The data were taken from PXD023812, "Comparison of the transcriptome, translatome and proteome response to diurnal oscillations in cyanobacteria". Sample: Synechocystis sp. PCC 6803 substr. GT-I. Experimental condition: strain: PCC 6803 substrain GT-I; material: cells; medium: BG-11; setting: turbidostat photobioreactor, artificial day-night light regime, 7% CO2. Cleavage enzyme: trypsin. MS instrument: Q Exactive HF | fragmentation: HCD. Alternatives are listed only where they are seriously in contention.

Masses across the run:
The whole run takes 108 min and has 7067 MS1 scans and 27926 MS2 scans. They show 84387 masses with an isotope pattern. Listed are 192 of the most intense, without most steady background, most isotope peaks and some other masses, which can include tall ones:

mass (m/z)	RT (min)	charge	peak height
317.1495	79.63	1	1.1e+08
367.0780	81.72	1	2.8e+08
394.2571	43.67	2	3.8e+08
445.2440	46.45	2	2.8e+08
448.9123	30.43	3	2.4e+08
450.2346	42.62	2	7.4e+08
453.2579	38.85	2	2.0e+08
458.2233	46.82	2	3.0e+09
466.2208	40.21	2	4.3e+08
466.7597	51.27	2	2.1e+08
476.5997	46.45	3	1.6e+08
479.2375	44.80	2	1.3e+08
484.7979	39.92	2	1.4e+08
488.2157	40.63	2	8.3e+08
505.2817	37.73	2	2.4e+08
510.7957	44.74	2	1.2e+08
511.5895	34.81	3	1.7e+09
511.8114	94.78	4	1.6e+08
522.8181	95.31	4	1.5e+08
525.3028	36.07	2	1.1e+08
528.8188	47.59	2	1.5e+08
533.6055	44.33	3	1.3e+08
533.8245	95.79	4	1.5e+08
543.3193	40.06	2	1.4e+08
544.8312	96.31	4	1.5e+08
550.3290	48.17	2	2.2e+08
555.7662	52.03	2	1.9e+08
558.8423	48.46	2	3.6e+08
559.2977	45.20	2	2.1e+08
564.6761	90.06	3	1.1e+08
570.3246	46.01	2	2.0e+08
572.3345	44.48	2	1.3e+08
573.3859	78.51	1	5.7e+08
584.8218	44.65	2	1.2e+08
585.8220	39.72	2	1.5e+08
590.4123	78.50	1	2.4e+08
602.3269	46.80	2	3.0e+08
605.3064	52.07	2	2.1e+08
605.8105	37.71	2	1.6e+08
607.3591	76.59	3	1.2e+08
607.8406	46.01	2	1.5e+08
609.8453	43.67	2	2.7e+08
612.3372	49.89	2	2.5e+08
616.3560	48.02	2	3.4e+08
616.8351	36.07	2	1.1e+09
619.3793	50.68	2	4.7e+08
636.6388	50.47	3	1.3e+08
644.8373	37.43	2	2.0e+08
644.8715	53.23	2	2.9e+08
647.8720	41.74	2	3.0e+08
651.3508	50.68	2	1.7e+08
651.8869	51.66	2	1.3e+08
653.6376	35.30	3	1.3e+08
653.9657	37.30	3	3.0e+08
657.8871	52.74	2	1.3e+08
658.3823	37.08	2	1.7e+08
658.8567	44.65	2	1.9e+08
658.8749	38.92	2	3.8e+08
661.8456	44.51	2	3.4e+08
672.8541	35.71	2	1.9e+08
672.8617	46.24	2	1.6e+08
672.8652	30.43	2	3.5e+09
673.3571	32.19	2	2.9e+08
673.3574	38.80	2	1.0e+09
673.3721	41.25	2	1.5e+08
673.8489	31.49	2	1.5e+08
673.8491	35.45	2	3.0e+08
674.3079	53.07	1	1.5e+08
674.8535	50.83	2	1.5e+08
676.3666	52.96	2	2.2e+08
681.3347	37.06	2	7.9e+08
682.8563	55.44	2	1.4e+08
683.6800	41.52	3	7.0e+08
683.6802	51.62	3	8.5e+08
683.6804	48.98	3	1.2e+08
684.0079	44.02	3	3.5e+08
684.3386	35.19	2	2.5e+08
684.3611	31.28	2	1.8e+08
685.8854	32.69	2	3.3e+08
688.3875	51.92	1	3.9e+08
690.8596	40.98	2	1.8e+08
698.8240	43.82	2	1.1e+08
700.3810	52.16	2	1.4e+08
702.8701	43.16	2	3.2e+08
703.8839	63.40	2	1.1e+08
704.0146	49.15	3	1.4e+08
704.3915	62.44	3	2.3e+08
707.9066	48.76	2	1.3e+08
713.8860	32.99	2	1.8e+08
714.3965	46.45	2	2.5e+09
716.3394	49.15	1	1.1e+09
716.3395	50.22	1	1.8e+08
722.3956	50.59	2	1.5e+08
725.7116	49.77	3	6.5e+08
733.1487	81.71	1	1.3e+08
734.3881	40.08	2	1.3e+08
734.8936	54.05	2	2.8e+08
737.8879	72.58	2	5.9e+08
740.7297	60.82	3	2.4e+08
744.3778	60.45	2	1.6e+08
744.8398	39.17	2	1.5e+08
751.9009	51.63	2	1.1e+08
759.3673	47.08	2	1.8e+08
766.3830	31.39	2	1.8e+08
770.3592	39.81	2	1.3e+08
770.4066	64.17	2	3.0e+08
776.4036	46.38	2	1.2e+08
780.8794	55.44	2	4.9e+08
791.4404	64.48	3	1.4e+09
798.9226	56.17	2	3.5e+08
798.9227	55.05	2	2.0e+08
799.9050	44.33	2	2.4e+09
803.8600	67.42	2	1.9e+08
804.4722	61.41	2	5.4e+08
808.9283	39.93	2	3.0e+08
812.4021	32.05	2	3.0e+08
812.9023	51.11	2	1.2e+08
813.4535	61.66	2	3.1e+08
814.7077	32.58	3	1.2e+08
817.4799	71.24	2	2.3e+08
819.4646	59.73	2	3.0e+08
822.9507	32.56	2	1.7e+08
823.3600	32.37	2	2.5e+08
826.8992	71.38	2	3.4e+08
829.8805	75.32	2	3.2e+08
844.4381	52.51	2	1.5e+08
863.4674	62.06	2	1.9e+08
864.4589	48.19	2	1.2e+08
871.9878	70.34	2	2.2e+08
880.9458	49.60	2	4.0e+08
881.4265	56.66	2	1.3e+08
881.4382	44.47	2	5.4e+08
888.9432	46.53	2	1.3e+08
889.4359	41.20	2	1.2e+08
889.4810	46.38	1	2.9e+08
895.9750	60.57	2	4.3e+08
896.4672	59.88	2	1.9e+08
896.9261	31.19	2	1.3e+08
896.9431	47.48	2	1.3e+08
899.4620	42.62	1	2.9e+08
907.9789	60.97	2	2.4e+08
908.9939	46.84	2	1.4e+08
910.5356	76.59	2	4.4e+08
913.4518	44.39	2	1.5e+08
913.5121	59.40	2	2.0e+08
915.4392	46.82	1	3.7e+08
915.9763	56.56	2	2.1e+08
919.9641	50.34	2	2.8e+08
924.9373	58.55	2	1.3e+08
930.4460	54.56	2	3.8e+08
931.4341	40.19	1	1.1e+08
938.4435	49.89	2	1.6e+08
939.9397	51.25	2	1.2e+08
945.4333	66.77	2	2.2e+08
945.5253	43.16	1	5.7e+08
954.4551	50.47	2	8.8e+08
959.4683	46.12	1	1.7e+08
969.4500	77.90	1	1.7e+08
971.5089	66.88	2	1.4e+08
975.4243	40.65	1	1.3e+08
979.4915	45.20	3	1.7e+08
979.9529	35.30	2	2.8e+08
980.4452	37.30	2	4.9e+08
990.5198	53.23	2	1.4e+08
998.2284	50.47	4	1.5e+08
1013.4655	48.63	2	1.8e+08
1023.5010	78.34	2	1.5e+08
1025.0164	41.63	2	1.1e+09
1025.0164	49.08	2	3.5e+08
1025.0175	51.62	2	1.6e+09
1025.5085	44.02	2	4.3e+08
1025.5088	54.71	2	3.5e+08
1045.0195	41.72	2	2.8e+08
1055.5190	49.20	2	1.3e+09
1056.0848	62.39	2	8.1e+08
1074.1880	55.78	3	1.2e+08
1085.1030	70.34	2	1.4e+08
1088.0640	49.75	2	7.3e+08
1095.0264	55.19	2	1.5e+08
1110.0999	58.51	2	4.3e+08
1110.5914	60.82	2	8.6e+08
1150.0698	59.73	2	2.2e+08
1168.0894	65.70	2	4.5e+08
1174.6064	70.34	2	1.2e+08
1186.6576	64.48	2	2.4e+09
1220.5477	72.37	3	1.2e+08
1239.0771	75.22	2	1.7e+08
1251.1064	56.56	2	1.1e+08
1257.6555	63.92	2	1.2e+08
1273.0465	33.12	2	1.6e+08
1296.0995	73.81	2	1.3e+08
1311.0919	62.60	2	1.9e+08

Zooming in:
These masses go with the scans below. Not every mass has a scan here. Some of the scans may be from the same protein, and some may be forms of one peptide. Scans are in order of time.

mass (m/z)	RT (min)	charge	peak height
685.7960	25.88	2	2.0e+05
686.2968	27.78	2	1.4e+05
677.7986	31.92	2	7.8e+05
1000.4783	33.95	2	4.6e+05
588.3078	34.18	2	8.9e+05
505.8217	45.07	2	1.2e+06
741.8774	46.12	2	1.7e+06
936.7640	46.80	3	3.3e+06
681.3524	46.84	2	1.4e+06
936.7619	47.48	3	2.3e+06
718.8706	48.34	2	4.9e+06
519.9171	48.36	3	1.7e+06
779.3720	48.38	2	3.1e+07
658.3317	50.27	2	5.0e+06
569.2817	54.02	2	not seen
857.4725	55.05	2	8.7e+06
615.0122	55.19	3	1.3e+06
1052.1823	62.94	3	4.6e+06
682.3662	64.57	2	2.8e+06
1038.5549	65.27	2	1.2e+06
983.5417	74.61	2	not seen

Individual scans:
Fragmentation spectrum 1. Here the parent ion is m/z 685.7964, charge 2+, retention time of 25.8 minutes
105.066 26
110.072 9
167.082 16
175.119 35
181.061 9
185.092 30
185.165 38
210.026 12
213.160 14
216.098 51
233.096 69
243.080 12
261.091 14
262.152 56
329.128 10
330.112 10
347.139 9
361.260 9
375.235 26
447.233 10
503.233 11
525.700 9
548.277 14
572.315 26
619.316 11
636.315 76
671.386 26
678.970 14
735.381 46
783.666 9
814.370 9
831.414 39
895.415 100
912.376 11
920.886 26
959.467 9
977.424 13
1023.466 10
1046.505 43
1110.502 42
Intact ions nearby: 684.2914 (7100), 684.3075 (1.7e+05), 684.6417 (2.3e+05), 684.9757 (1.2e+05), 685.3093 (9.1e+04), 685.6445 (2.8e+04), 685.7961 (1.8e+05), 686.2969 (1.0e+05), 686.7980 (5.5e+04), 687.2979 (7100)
Matched peaks:
175.119  y1 +R
262.152  y2 +S
375.235  y3 +I
636.315  y5 +NM[Oxidation]
735.381  y6 +V
895.415  y7 +C[Carbamidomethyl]
1023.466  y8 +Q
1110.502  y9 +S
261.091  b2 +EM
572.315  y5-CH4SO
671.386  y6-CH4SO
831.414  y7-CH4SO
503.233  y8-H2O++
1046.505  y9-CH4SO
243.080  b2-H2O
330.112  b3-H2O
233.096  a2
216.098  SQ internal
329.128  MSQ-H2O internal
347.139  MSQ internal
Best candidate: EMSQC[Carbamidomethyl]VNM[Oxidation]ISR
Match probability: 99%

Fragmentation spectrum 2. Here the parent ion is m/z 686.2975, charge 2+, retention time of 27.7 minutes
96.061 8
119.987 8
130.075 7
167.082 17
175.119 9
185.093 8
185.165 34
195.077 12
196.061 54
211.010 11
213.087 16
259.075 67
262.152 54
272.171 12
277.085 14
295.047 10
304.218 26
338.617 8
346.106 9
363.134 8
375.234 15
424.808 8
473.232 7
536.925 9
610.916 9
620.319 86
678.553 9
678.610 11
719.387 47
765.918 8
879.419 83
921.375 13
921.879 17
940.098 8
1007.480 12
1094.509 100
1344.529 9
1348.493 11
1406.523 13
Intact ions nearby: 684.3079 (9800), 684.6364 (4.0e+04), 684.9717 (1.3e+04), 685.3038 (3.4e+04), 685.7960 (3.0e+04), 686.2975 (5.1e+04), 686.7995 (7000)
Matched peaks:
175.119  y1 +R
262.152  y2 +S
375.234  y3 +I
620.319  y5 +NM
719.387  y6 +V
879.419  y7 +C[Carbamidomethyl]
1007.480  y8 +Q
1094.509  y9 +S
277.085  b2 +EM[Oxidation]
213.087  b2-CH4SO
259.075  b2-H2O
346.106  b3-H2O
363.134  M[Oxidation]SQ internal
Best candidate: EM[Oxidation]SQC[Carbamidomethyl]VNMISR at M+1
Match probability: 99%

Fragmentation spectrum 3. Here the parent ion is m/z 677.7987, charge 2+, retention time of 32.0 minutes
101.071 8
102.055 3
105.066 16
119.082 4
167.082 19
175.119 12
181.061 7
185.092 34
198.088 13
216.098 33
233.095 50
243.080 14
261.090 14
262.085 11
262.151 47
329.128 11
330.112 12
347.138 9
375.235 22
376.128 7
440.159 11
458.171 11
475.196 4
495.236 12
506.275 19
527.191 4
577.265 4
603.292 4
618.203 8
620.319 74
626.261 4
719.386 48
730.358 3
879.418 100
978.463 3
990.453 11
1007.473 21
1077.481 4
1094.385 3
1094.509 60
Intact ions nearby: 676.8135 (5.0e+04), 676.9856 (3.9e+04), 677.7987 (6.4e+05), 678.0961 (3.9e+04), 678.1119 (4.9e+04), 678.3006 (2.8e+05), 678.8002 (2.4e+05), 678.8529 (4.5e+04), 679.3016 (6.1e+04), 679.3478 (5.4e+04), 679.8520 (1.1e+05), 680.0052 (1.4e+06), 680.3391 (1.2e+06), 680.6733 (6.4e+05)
Compared with scan 1, this peptide measures about 16.00 Da lighter. Recurring here: scan 1's b2, y1, y2 and y3. Shifted by that mass: that scan's y5 to 620.319, y6 to 719.386, y7 to 879.418, y8 to 1007.473, y9 to 1094.509.
Matched peaks:
175.119  y1 +R
262.151  y2 +S
375.235  y3 +I
506.275  y4 +M
620.319  y5 +N
719.386  y6 +V
879.418  y7 +C[Carbamidomethyl]
1007.473  y8 +Q
1094.509  y9 +S
261.090  b2 +EM
603.292  y5-NH3
990.453  y8-NH3
495.236  y8-H2O++
1077.481  y9-NH3
243.080  b2-H2O
330.112  b3-H2O
458.171  b4-H2O
618.203  b5-H2O
102.055  a1
233.095  a2
198.088  SQ-H2O internal
216.098  SQ internal
329.128  MSQ-H2O internal
347.138  MSQ internal
376.128  SQC[Carbamidomethyl] internal
475.196  SQC[Carbamidomethyl]V internal
101.071  Q immonium
Best candidate: EMSQC[Carbamidomethyl]VNMISR
Match probability: 99%

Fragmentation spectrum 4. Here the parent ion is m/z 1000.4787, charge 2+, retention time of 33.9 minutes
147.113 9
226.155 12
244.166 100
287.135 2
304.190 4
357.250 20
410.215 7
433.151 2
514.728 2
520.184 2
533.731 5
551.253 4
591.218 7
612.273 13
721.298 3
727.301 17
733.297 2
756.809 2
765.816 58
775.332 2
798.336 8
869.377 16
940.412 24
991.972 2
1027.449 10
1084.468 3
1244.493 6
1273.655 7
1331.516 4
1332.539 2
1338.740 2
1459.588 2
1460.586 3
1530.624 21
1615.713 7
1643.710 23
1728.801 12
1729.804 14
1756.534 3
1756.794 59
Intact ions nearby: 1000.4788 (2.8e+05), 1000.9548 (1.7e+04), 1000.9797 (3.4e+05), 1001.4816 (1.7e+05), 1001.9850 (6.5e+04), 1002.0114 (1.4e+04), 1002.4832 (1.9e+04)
Matched peaks:
147.113  y1 +K
244.166  y2 +P
357.250  y3 +I
1273.655  y13
410.215  b4
612.273  b6 +SD
727.301  b7 +D
798.336  b8 +A
869.377  b9 +A
940.412  b10 +A
1027.449  b11 +S
1084.468  b12 +G
1244.493  b13 +C[Carbamidomethyl]
1459.588  b15 +SQ
1530.624  b16 +A
765.816  b16++
1643.710  b17 +I
1756.794  b18 +I
226.155  y2-H2O
1729.804  y18-NH3
533.731  b12-H2O++
721.298  b15-H2O++
756.809  b16-H2O++
1615.713  a17
1728.801  a18
991.972  parent-NH3++
287.135  SQA internal
433.151  GC[Carbamidomethyl]SQ internal
1460.586  b15 isotope
Best candidate: RN[Ammonia-loss]GVSDDAAASGC[Carbamidomethyl]SQAIIPK
Match probability: 70%

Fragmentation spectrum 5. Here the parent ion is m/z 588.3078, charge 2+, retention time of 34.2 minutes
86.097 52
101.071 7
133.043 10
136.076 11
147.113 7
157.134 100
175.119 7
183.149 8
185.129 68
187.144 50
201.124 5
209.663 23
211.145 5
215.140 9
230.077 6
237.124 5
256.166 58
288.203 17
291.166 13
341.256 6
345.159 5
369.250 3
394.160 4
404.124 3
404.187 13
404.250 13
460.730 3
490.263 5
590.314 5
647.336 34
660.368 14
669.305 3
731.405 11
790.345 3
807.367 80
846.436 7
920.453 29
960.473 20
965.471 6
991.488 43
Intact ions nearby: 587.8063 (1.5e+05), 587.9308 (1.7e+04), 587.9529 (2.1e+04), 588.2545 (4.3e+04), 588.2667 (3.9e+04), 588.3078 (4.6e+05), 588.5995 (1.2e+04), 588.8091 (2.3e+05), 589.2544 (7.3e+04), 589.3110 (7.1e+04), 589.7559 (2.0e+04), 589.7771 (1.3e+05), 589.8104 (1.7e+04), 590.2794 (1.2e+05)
Matched peaks:
147.113  y1 +K
291.166  y3 +GS
404.250  y4 +L
590.314  y6 +GE
647.336  y7 +G
807.367  y8 +C[Carbamidomethyl]
404.187  y8++
920.453  y9 +I
460.730  y9++
991.488  y10 +A
185.129  b2 +AI
256.166  b3 +A
369.250  b4 +I
790.345  y8-NH3
157.134  a2
341.256  a4
345.159  AIC[Carbamidomethyl] internal
404.124  C[Carbamidomethyl]GGE internal
86.097  L/I immonium
133.043  C(cam) immonium
Best candidate: AIAIC[Carbamidomethyl]GGELGSK
Match probability: 99%

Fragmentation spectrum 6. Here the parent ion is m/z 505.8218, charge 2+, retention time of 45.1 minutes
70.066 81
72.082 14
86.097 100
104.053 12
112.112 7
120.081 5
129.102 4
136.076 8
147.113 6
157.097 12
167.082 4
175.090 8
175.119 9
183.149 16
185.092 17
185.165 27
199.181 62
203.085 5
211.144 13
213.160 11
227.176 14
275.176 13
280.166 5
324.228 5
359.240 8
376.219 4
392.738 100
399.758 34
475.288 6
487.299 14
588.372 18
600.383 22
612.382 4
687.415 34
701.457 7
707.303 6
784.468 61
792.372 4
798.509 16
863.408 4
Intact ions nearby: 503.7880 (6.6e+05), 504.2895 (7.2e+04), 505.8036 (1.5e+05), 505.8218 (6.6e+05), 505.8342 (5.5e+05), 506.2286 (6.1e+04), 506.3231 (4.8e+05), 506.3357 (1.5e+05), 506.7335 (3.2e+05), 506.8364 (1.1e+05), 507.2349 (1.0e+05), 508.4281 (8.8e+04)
Matched peaks:
175.119  y1 +R
359.240  y3 +AL
487.299  y4 +Q
600.383  y5 +L
687.415  y6 +S
784.468  y7 +P
392.738  y7++
227.176  b2 +LI
324.228  b3 +P
199.181  a2
157.097  PS-CO internal
167.082  PS-H2O internal
183.149  IP-CO internal
185.092  PS internal
211.144  IP internal
70.066  P immonium
86.097  L/I immonium
Best candidate: LIPSLQALR
Match probability: 99%

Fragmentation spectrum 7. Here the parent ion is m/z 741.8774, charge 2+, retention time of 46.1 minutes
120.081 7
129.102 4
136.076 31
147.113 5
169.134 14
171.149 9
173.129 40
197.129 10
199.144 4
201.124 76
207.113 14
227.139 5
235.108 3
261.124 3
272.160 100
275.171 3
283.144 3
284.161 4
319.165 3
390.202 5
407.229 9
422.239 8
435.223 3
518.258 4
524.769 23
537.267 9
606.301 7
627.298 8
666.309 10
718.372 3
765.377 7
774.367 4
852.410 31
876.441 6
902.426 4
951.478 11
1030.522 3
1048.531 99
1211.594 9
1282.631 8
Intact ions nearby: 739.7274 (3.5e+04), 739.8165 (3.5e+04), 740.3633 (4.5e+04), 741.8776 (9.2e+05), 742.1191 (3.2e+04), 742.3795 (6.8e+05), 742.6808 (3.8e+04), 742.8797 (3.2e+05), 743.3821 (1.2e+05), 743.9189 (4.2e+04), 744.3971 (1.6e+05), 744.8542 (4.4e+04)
Matched peaks:
147.113  y1 +K
275.171  y2 +Q
422.239  y3 +F
537.267  y4 +D
666.309  y5 +E
765.377  y6 +V
852.410  y7 +S
951.478  y8 +V
1048.531  y9 +P
524.769  y9++
1211.594  y10 +Y
606.301  y10++
1282.631  y11 +A
201.124  b2 +SL
272.160  b3 +A
435.223  b4 +Y
718.372  b7 +PVS
129.102  y1-H2O
1030.522  y9-H2O
173.129  a2
407.229  a4
169.134  PV-CO internal
197.129  PV internal
207.113  AY-CO internal
235.108  AY internal
261.124  YP internal
284.161  PVS internal
627.298  PVSVED internal
120.081  F immonium
136.076  Y immonium
Best candidate: SLAYPVSVEDFQK
Match probability: 99%

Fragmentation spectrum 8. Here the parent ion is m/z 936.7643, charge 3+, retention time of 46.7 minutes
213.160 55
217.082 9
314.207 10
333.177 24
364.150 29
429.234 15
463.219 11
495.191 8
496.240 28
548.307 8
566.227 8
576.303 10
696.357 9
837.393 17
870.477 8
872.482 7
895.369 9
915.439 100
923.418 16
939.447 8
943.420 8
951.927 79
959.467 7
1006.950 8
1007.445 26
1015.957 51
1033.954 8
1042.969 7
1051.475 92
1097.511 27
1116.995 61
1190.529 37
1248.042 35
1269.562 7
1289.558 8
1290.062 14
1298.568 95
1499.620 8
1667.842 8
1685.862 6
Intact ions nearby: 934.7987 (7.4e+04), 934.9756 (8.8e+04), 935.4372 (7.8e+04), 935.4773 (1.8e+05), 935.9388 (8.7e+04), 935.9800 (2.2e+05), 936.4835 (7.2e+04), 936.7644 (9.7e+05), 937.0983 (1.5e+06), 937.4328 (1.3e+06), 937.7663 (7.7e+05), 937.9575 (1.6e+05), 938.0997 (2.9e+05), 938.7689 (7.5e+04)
Matched peaks:
333.177  y3 +GEK
496.240  y4 +Y
696.357  y6 +SI
939.447  y9 +GGE
1097.511  y11 +GT
1269.562  y13 +GN[Deamidated]
837.393  y16++ +FTR
923.418  y18++ +GD
951.927  y19++ +G
1015.957  y20++ +Q
1051.475  y21++ +A
1116.995  y22++ +M
1190.529  y23++ +F
1248.042  y24++ +D
1298.568  y25++ +T
213.160  b2 +VI
314.207  b3 +T
429.234  b4 +D
576.303  b5 +F
943.420  y19-NH3++
1006.950  y20-H2O++
1007.445  y20-NH3++
1042.969  y21-NH3++
1289.558  y25-H2O++
1290.062  y25-NH3++
548.307  a5
217.082  TD internal
364.150  TDF internal
463.219  IYGE internal
495.191  TDFM internal
Best candidate: VITDFMAQGGDFTRGN[Deamidated]GTGGESIYGEK
Match probability: 95%

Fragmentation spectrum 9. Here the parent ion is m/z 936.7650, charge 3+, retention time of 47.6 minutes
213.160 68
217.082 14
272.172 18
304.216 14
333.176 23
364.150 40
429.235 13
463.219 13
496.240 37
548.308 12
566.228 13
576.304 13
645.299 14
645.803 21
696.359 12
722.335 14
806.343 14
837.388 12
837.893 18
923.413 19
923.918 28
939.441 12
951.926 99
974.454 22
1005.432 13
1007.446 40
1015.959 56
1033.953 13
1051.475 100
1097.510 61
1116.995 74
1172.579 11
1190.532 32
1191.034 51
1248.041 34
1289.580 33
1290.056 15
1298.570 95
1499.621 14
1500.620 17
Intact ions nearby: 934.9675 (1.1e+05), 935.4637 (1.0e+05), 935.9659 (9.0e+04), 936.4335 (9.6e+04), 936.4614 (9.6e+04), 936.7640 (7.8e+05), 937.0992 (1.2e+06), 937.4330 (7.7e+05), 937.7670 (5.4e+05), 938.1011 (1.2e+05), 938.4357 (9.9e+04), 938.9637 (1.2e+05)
Same precursor as scan 8. Recurring here: scan 8's y18++, y19++, y20++, y21++, y22++, y23++, y24++ and y25++.
Matched peaks:
333.176  y3 +GEK
496.240  y4 +Y
696.359  y6 +SI
939.441  y9 +GGE
1097.510  y11 +GT
837.388  y16++
923.413  y18++ +GD
951.926  y19++ +G
1015.959  y20++ +Q
1051.475  y21++ +A
1116.995  y22++ +M
1190.532  y23++ +F
1248.041  y24++ +D
1298.570  y25++ +T
213.160  b2 +VI
429.235  b4 +TD
576.304  b5 +F
1007.446  y20-NH3++
1290.056  y25-NH3++
548.308  a5
217.082  TD internal
364.150  TDF internal
463.219  IYGE internal
837.893  y16++ isotope
923.918  y18++ isotope
1191.034  y23++ isotope
Best candidate: VITDFMAQGGDFTRGN[Deamidated]GTGGESIYGEK
Match probability: 95%

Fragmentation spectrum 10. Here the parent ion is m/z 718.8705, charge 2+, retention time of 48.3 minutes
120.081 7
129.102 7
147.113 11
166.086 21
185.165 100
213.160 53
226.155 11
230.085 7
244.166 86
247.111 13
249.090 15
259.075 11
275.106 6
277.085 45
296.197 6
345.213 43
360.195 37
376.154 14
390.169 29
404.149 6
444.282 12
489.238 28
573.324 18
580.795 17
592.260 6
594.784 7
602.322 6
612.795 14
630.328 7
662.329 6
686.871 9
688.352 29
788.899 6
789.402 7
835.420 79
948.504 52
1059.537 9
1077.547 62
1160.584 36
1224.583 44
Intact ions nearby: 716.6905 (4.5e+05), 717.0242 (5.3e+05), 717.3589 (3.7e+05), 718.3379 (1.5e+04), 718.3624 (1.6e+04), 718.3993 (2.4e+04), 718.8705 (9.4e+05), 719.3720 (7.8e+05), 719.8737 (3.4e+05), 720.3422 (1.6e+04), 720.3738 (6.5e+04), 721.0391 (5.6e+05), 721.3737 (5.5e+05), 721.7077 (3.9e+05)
Matched peaks:
147.113  y1 +K
244.166  y2 +P
345.213  y3 +T
444.282  y4 +V
573.324  y5 +E
688.352  y6 +D
835.420  y7 +F
948.504  y8 +L
1077.547  y9 +E
1224.583  y10 +M[Oxidation]
612.795  y10++
662.329  y11++ +V
213.160  b2 +IV
360.195  b3 +M[Oxidation]
489.238  b4 +E
602.322  b5 +L
129.102  y1-H2O
226.155  y2-H2O
1059.537  y9-H2O
1160.584  y10-CH4SO
580.795  y10-CH4SO++
630.328  y11-CH4SO++
296.197  b3-CH4SO
185.165  a2
686.871  parent-CH4SO++
247.111  VM[Oxidation] internal
249.090  M[Oxidation]E-CO internal
259.075  M[Oxidation]E-H2O internal
277.085  M[Oxidation]E internal
376.154  VM[Oxidation]E internal
390.169  M[Oxidation]EL internal
120.081  F immonium
Best candidate: IVM[Oxidation]ELFDEVTPK
Match probability: 99%

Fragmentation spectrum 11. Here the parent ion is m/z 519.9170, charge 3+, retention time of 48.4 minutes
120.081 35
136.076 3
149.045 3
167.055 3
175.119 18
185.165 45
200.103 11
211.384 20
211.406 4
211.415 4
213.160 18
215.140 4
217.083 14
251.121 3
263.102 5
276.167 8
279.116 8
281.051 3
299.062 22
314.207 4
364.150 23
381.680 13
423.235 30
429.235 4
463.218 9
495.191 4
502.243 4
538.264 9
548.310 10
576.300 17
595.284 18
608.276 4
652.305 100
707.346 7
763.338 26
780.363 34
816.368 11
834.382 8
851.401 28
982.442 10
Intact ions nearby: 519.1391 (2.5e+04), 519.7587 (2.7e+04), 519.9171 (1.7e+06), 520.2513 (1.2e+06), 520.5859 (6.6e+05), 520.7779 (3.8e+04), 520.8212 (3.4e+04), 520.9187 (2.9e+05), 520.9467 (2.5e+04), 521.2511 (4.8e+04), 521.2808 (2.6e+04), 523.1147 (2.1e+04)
Compared with scan 8, this peptide measures about 1250.54 Da lighter. Shared peaks include scan 8's b2, b3, b4 and b5.
Matched peaks:
175.119  y1 +R
276.167  y2 +T
423.235  y3 +F
538.264  y4 +D
595.284  y5 +G
652.305  y6 +G
780.363  y7 +Q
851.401  y8 +A
982.442  y9 +M
213.160  b2 +VI
314.207  b3 +T
429.235  b4 +D
576.300  b5 +F
707.346  b6 +M
763.338  y7-NH3
381.680  y7-H2O++
834.382  y8-NH3
185.165  a2
548.310  a5
200.103  AQ internal
215.140  IT internal
217.083  TD internal
251.121  FM-CO internal
263.102  DF internal
279.116  FM internal
364.150  TDF internal
495.191  TDFM internal
120.081  F immonium
Best candidate: VITDFMAQGGDFTR
Match probability: 99%

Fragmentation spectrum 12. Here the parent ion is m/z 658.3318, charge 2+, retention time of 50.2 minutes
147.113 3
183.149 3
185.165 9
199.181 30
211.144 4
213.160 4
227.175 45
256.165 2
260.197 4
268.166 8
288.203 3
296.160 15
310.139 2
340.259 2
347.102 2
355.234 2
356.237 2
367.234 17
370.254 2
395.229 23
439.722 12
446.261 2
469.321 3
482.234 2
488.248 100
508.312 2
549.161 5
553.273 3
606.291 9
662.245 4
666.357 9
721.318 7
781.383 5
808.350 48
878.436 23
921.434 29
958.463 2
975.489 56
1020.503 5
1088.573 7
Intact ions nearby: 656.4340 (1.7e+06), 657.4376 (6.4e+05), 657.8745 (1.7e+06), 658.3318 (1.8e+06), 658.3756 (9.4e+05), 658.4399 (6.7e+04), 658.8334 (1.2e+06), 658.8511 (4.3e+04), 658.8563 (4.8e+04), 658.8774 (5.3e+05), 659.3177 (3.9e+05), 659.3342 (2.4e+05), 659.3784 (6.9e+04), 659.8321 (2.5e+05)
Matched peaks:
147.113  y1 +K
260.197  y2 +I
446.261  y4 +GE
606.291  y5 +C[Carbamidomethyl]
721.318  y6 +D
808.350  y7 +S
921.434  y8 +I
1020.503  y9 +V
296.160  b3 +[Gln->pyro-Glu]-QAI
395.229  b4 +V
508.312  b5 +I
268.166  a3
367.234  a4
347.102  C[Carbamidomethyl]GE internal
Best candidate: [Gln->pyro-Glu]-QAIVISDC[Carbamidomethyl]GEIK
Match probability: 99%
Probably co-isolated: LIIPPDLAYGSR, 2+, precursor 657.87. Ions: b2 227.175, b3 340.259, y4 482.234, y5 553.273, y6 666.357, y7 781.383, y8 878.436, y9 975.489, y10 1088.573

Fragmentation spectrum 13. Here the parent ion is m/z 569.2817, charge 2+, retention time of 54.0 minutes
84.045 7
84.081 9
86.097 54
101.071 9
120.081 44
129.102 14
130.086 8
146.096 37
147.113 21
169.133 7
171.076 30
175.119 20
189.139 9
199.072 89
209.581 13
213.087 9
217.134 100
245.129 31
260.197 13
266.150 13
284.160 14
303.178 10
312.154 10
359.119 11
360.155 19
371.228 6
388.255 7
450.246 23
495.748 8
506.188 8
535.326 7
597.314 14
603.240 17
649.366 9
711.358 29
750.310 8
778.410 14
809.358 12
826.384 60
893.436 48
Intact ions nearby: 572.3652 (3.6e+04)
Matched peaks:
147.113  y1 +K
260.197  y2 +L
388.255  y3 +Q
535.326  y4 +F
649.366  y5 +N
778.410  y6 +E
893.436  y7 +D
245.129  b2 +[Delta:H(2)C(2)]-FA
360.155  b3 +D
603.240  b5 +EN
750.310  b6 +F
129.102  y1-H2O
130.086  y1-NH3
371.228  y3-NH3
146.096  a1
217.134  a2
359.119  DEN internal
506.188  DENF internal
84.045  E-H2O immonium
84.081  K-NH3 immonium
86.097  L/I immonium
101.071  Q immonium
120.081  F immonium
Best candidate: [Delta:H(2)C(2)]-FADENFQLK
Match probability: 85%

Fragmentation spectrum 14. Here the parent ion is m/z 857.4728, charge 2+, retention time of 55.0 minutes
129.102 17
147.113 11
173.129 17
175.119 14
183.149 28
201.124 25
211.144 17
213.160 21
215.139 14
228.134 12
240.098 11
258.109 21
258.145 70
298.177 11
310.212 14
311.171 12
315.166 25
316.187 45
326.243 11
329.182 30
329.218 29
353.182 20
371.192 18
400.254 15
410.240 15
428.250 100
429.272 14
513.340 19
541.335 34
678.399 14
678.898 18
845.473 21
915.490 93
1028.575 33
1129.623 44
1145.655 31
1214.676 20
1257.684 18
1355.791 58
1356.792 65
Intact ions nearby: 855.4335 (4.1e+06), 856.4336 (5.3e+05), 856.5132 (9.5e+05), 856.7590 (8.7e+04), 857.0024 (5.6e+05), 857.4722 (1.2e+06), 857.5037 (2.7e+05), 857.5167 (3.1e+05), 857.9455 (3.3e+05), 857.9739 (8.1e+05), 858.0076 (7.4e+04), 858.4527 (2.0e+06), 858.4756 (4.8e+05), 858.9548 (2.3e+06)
Matched peaks:
175.119  y1 +R
915.490  y9
1028.575  y10 +I
1129.623  y11 +T
1257.684  y12 +Q
215.139  b2 +LT
310.212  b3-H2O
228.134  IGG internal
326.243  VLL internal
329.182  TIGG internal
353.182  LEQ-H2O internal
371.192  LEQ internal
Best candidate: LTLEQTIGGGEVLLDR
Match probability: 90%

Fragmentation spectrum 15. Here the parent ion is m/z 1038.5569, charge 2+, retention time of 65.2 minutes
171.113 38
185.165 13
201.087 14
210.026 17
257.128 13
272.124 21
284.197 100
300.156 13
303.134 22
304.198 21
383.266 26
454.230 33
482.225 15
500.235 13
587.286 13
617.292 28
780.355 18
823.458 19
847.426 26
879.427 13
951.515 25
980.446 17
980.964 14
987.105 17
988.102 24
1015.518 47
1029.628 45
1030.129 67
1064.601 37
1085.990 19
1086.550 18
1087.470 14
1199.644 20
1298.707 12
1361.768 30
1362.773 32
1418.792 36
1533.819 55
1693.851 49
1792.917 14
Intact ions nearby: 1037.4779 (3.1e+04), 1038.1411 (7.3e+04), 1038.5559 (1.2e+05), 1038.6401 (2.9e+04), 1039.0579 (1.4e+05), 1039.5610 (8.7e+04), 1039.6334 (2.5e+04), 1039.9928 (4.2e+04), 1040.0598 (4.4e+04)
Matched peaks:
823.458  y7
951.515  y8 +Q
1064.601  y9 +L
1361.768  y12 +PSL
1418.792  y13 +G
1533.819  y14 +N[Deamidated]
1693.851  y15 +C[Carbamidomethyl]
847.426  y15++
1792.917  y16 +V
171.113  b2 +AV
284.197  b3 +I
383.266  b4 +V
1362.773  y12 isotope
Best candidate: AVIVC[Carbamidomethyl]N[Deamidated]GPSLLQTDFSLLK
Match probability: 99%

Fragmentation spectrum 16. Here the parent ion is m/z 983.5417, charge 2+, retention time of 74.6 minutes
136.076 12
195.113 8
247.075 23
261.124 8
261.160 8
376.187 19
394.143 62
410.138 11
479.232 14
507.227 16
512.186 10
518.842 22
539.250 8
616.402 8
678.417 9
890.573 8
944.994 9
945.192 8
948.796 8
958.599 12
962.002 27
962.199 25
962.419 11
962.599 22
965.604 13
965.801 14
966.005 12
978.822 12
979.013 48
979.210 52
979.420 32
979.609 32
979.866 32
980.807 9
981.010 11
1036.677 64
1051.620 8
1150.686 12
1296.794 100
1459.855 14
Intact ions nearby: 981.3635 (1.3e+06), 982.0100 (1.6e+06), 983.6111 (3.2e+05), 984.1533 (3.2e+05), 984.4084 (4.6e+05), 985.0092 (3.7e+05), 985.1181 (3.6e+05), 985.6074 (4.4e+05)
Matched peaks:
616.402  y6
1036.677  y10
518.842  y10++
1296.794  y12 +PY
1459.855  y13 +Y
247.075  b2 +MD
394.143  b3 +F
507.227  b4 +L
479.232  a4
376.187  DFL internal
539.250  DFLY internal
136.076  Y immonium
Best candidate: MDFLYPYPPLISGILVK
Match probability: 90%

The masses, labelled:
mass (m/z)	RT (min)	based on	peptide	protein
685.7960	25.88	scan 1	EMSQC[Carbamidomethyl]VNM[Oxidation]ISR	Slr0420 protein (Q55747)
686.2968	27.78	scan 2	EM[Oxidation]SQC[Carbamidomethyl]VNMISR at M+1	Slr0420 protein (Q55747)
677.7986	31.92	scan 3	EMSQC[Carbamidomethyl]VNMISR	Slr0420 protein (Q55747)
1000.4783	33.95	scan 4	RN[Ammonia-loss]GVSDDAAASGC[Carbamidomethyl]SQAIIPK (uncertain)	Slr0420 protein (Q55747), if the peptide is right
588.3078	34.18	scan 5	AIAIC[Carbamidomethyl]GGELGSK	fumC
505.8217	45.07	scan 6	LIPSLQALR	fumC
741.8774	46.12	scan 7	SLAYPVSVEDFQK	mutM
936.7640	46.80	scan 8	VITDFMAQGGDFTRGN[Deamidated]GTGGESIYGEK	slr1251
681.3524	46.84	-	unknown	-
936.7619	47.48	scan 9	VITDFMAQGGDFTRGN[Deamidated]GTGGESIYGEK	slr1251
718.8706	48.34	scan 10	IVM[Oxidation]ELFDEVTPK	slr1251
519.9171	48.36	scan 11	VITDFMAQGGDFTR	slr1251
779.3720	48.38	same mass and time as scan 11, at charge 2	VITDFMAQGGDFTR	slr1251
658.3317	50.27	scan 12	[Gln->pyro-Glu]-QAIVISDC[Carbamidomethyl]GEIK	slr1251
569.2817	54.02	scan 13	[Delta:H(2)C(2)]-FADENFQLK	slr1251
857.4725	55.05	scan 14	LTLEQTIGGGEVLLDR	mutM
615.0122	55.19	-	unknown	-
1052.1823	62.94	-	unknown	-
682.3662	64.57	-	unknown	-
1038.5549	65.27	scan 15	AVIVC[Carbamidomethyl]N[Deamidated]GPSLLQTDFSLLK	Slr2125 protein (P73992)
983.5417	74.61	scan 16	MDFLYPYPPLISGILVK	sfsA

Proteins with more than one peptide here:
- Scans 5 and 6: 2 peptides of Fumarate hydratase class II (fumC, Q55674). These scans cover residues 115-126 and 161-169 of its 466 residues.
- Scans 7 and 14: 2 peptides of Formamidopyrimidine-DNA glycosylase (mutM, P74290). These scans cover residues 17-45 of its 287 residues.
- Scans 8, 9, 10, 11, 12 and 13: 5 peptides of Peptidyl-prolyl cis-trans isomerase slr1251 (slr1251, P73789). These scans cover residues 19-30, 62-97 and 160-171 of its 171 residues.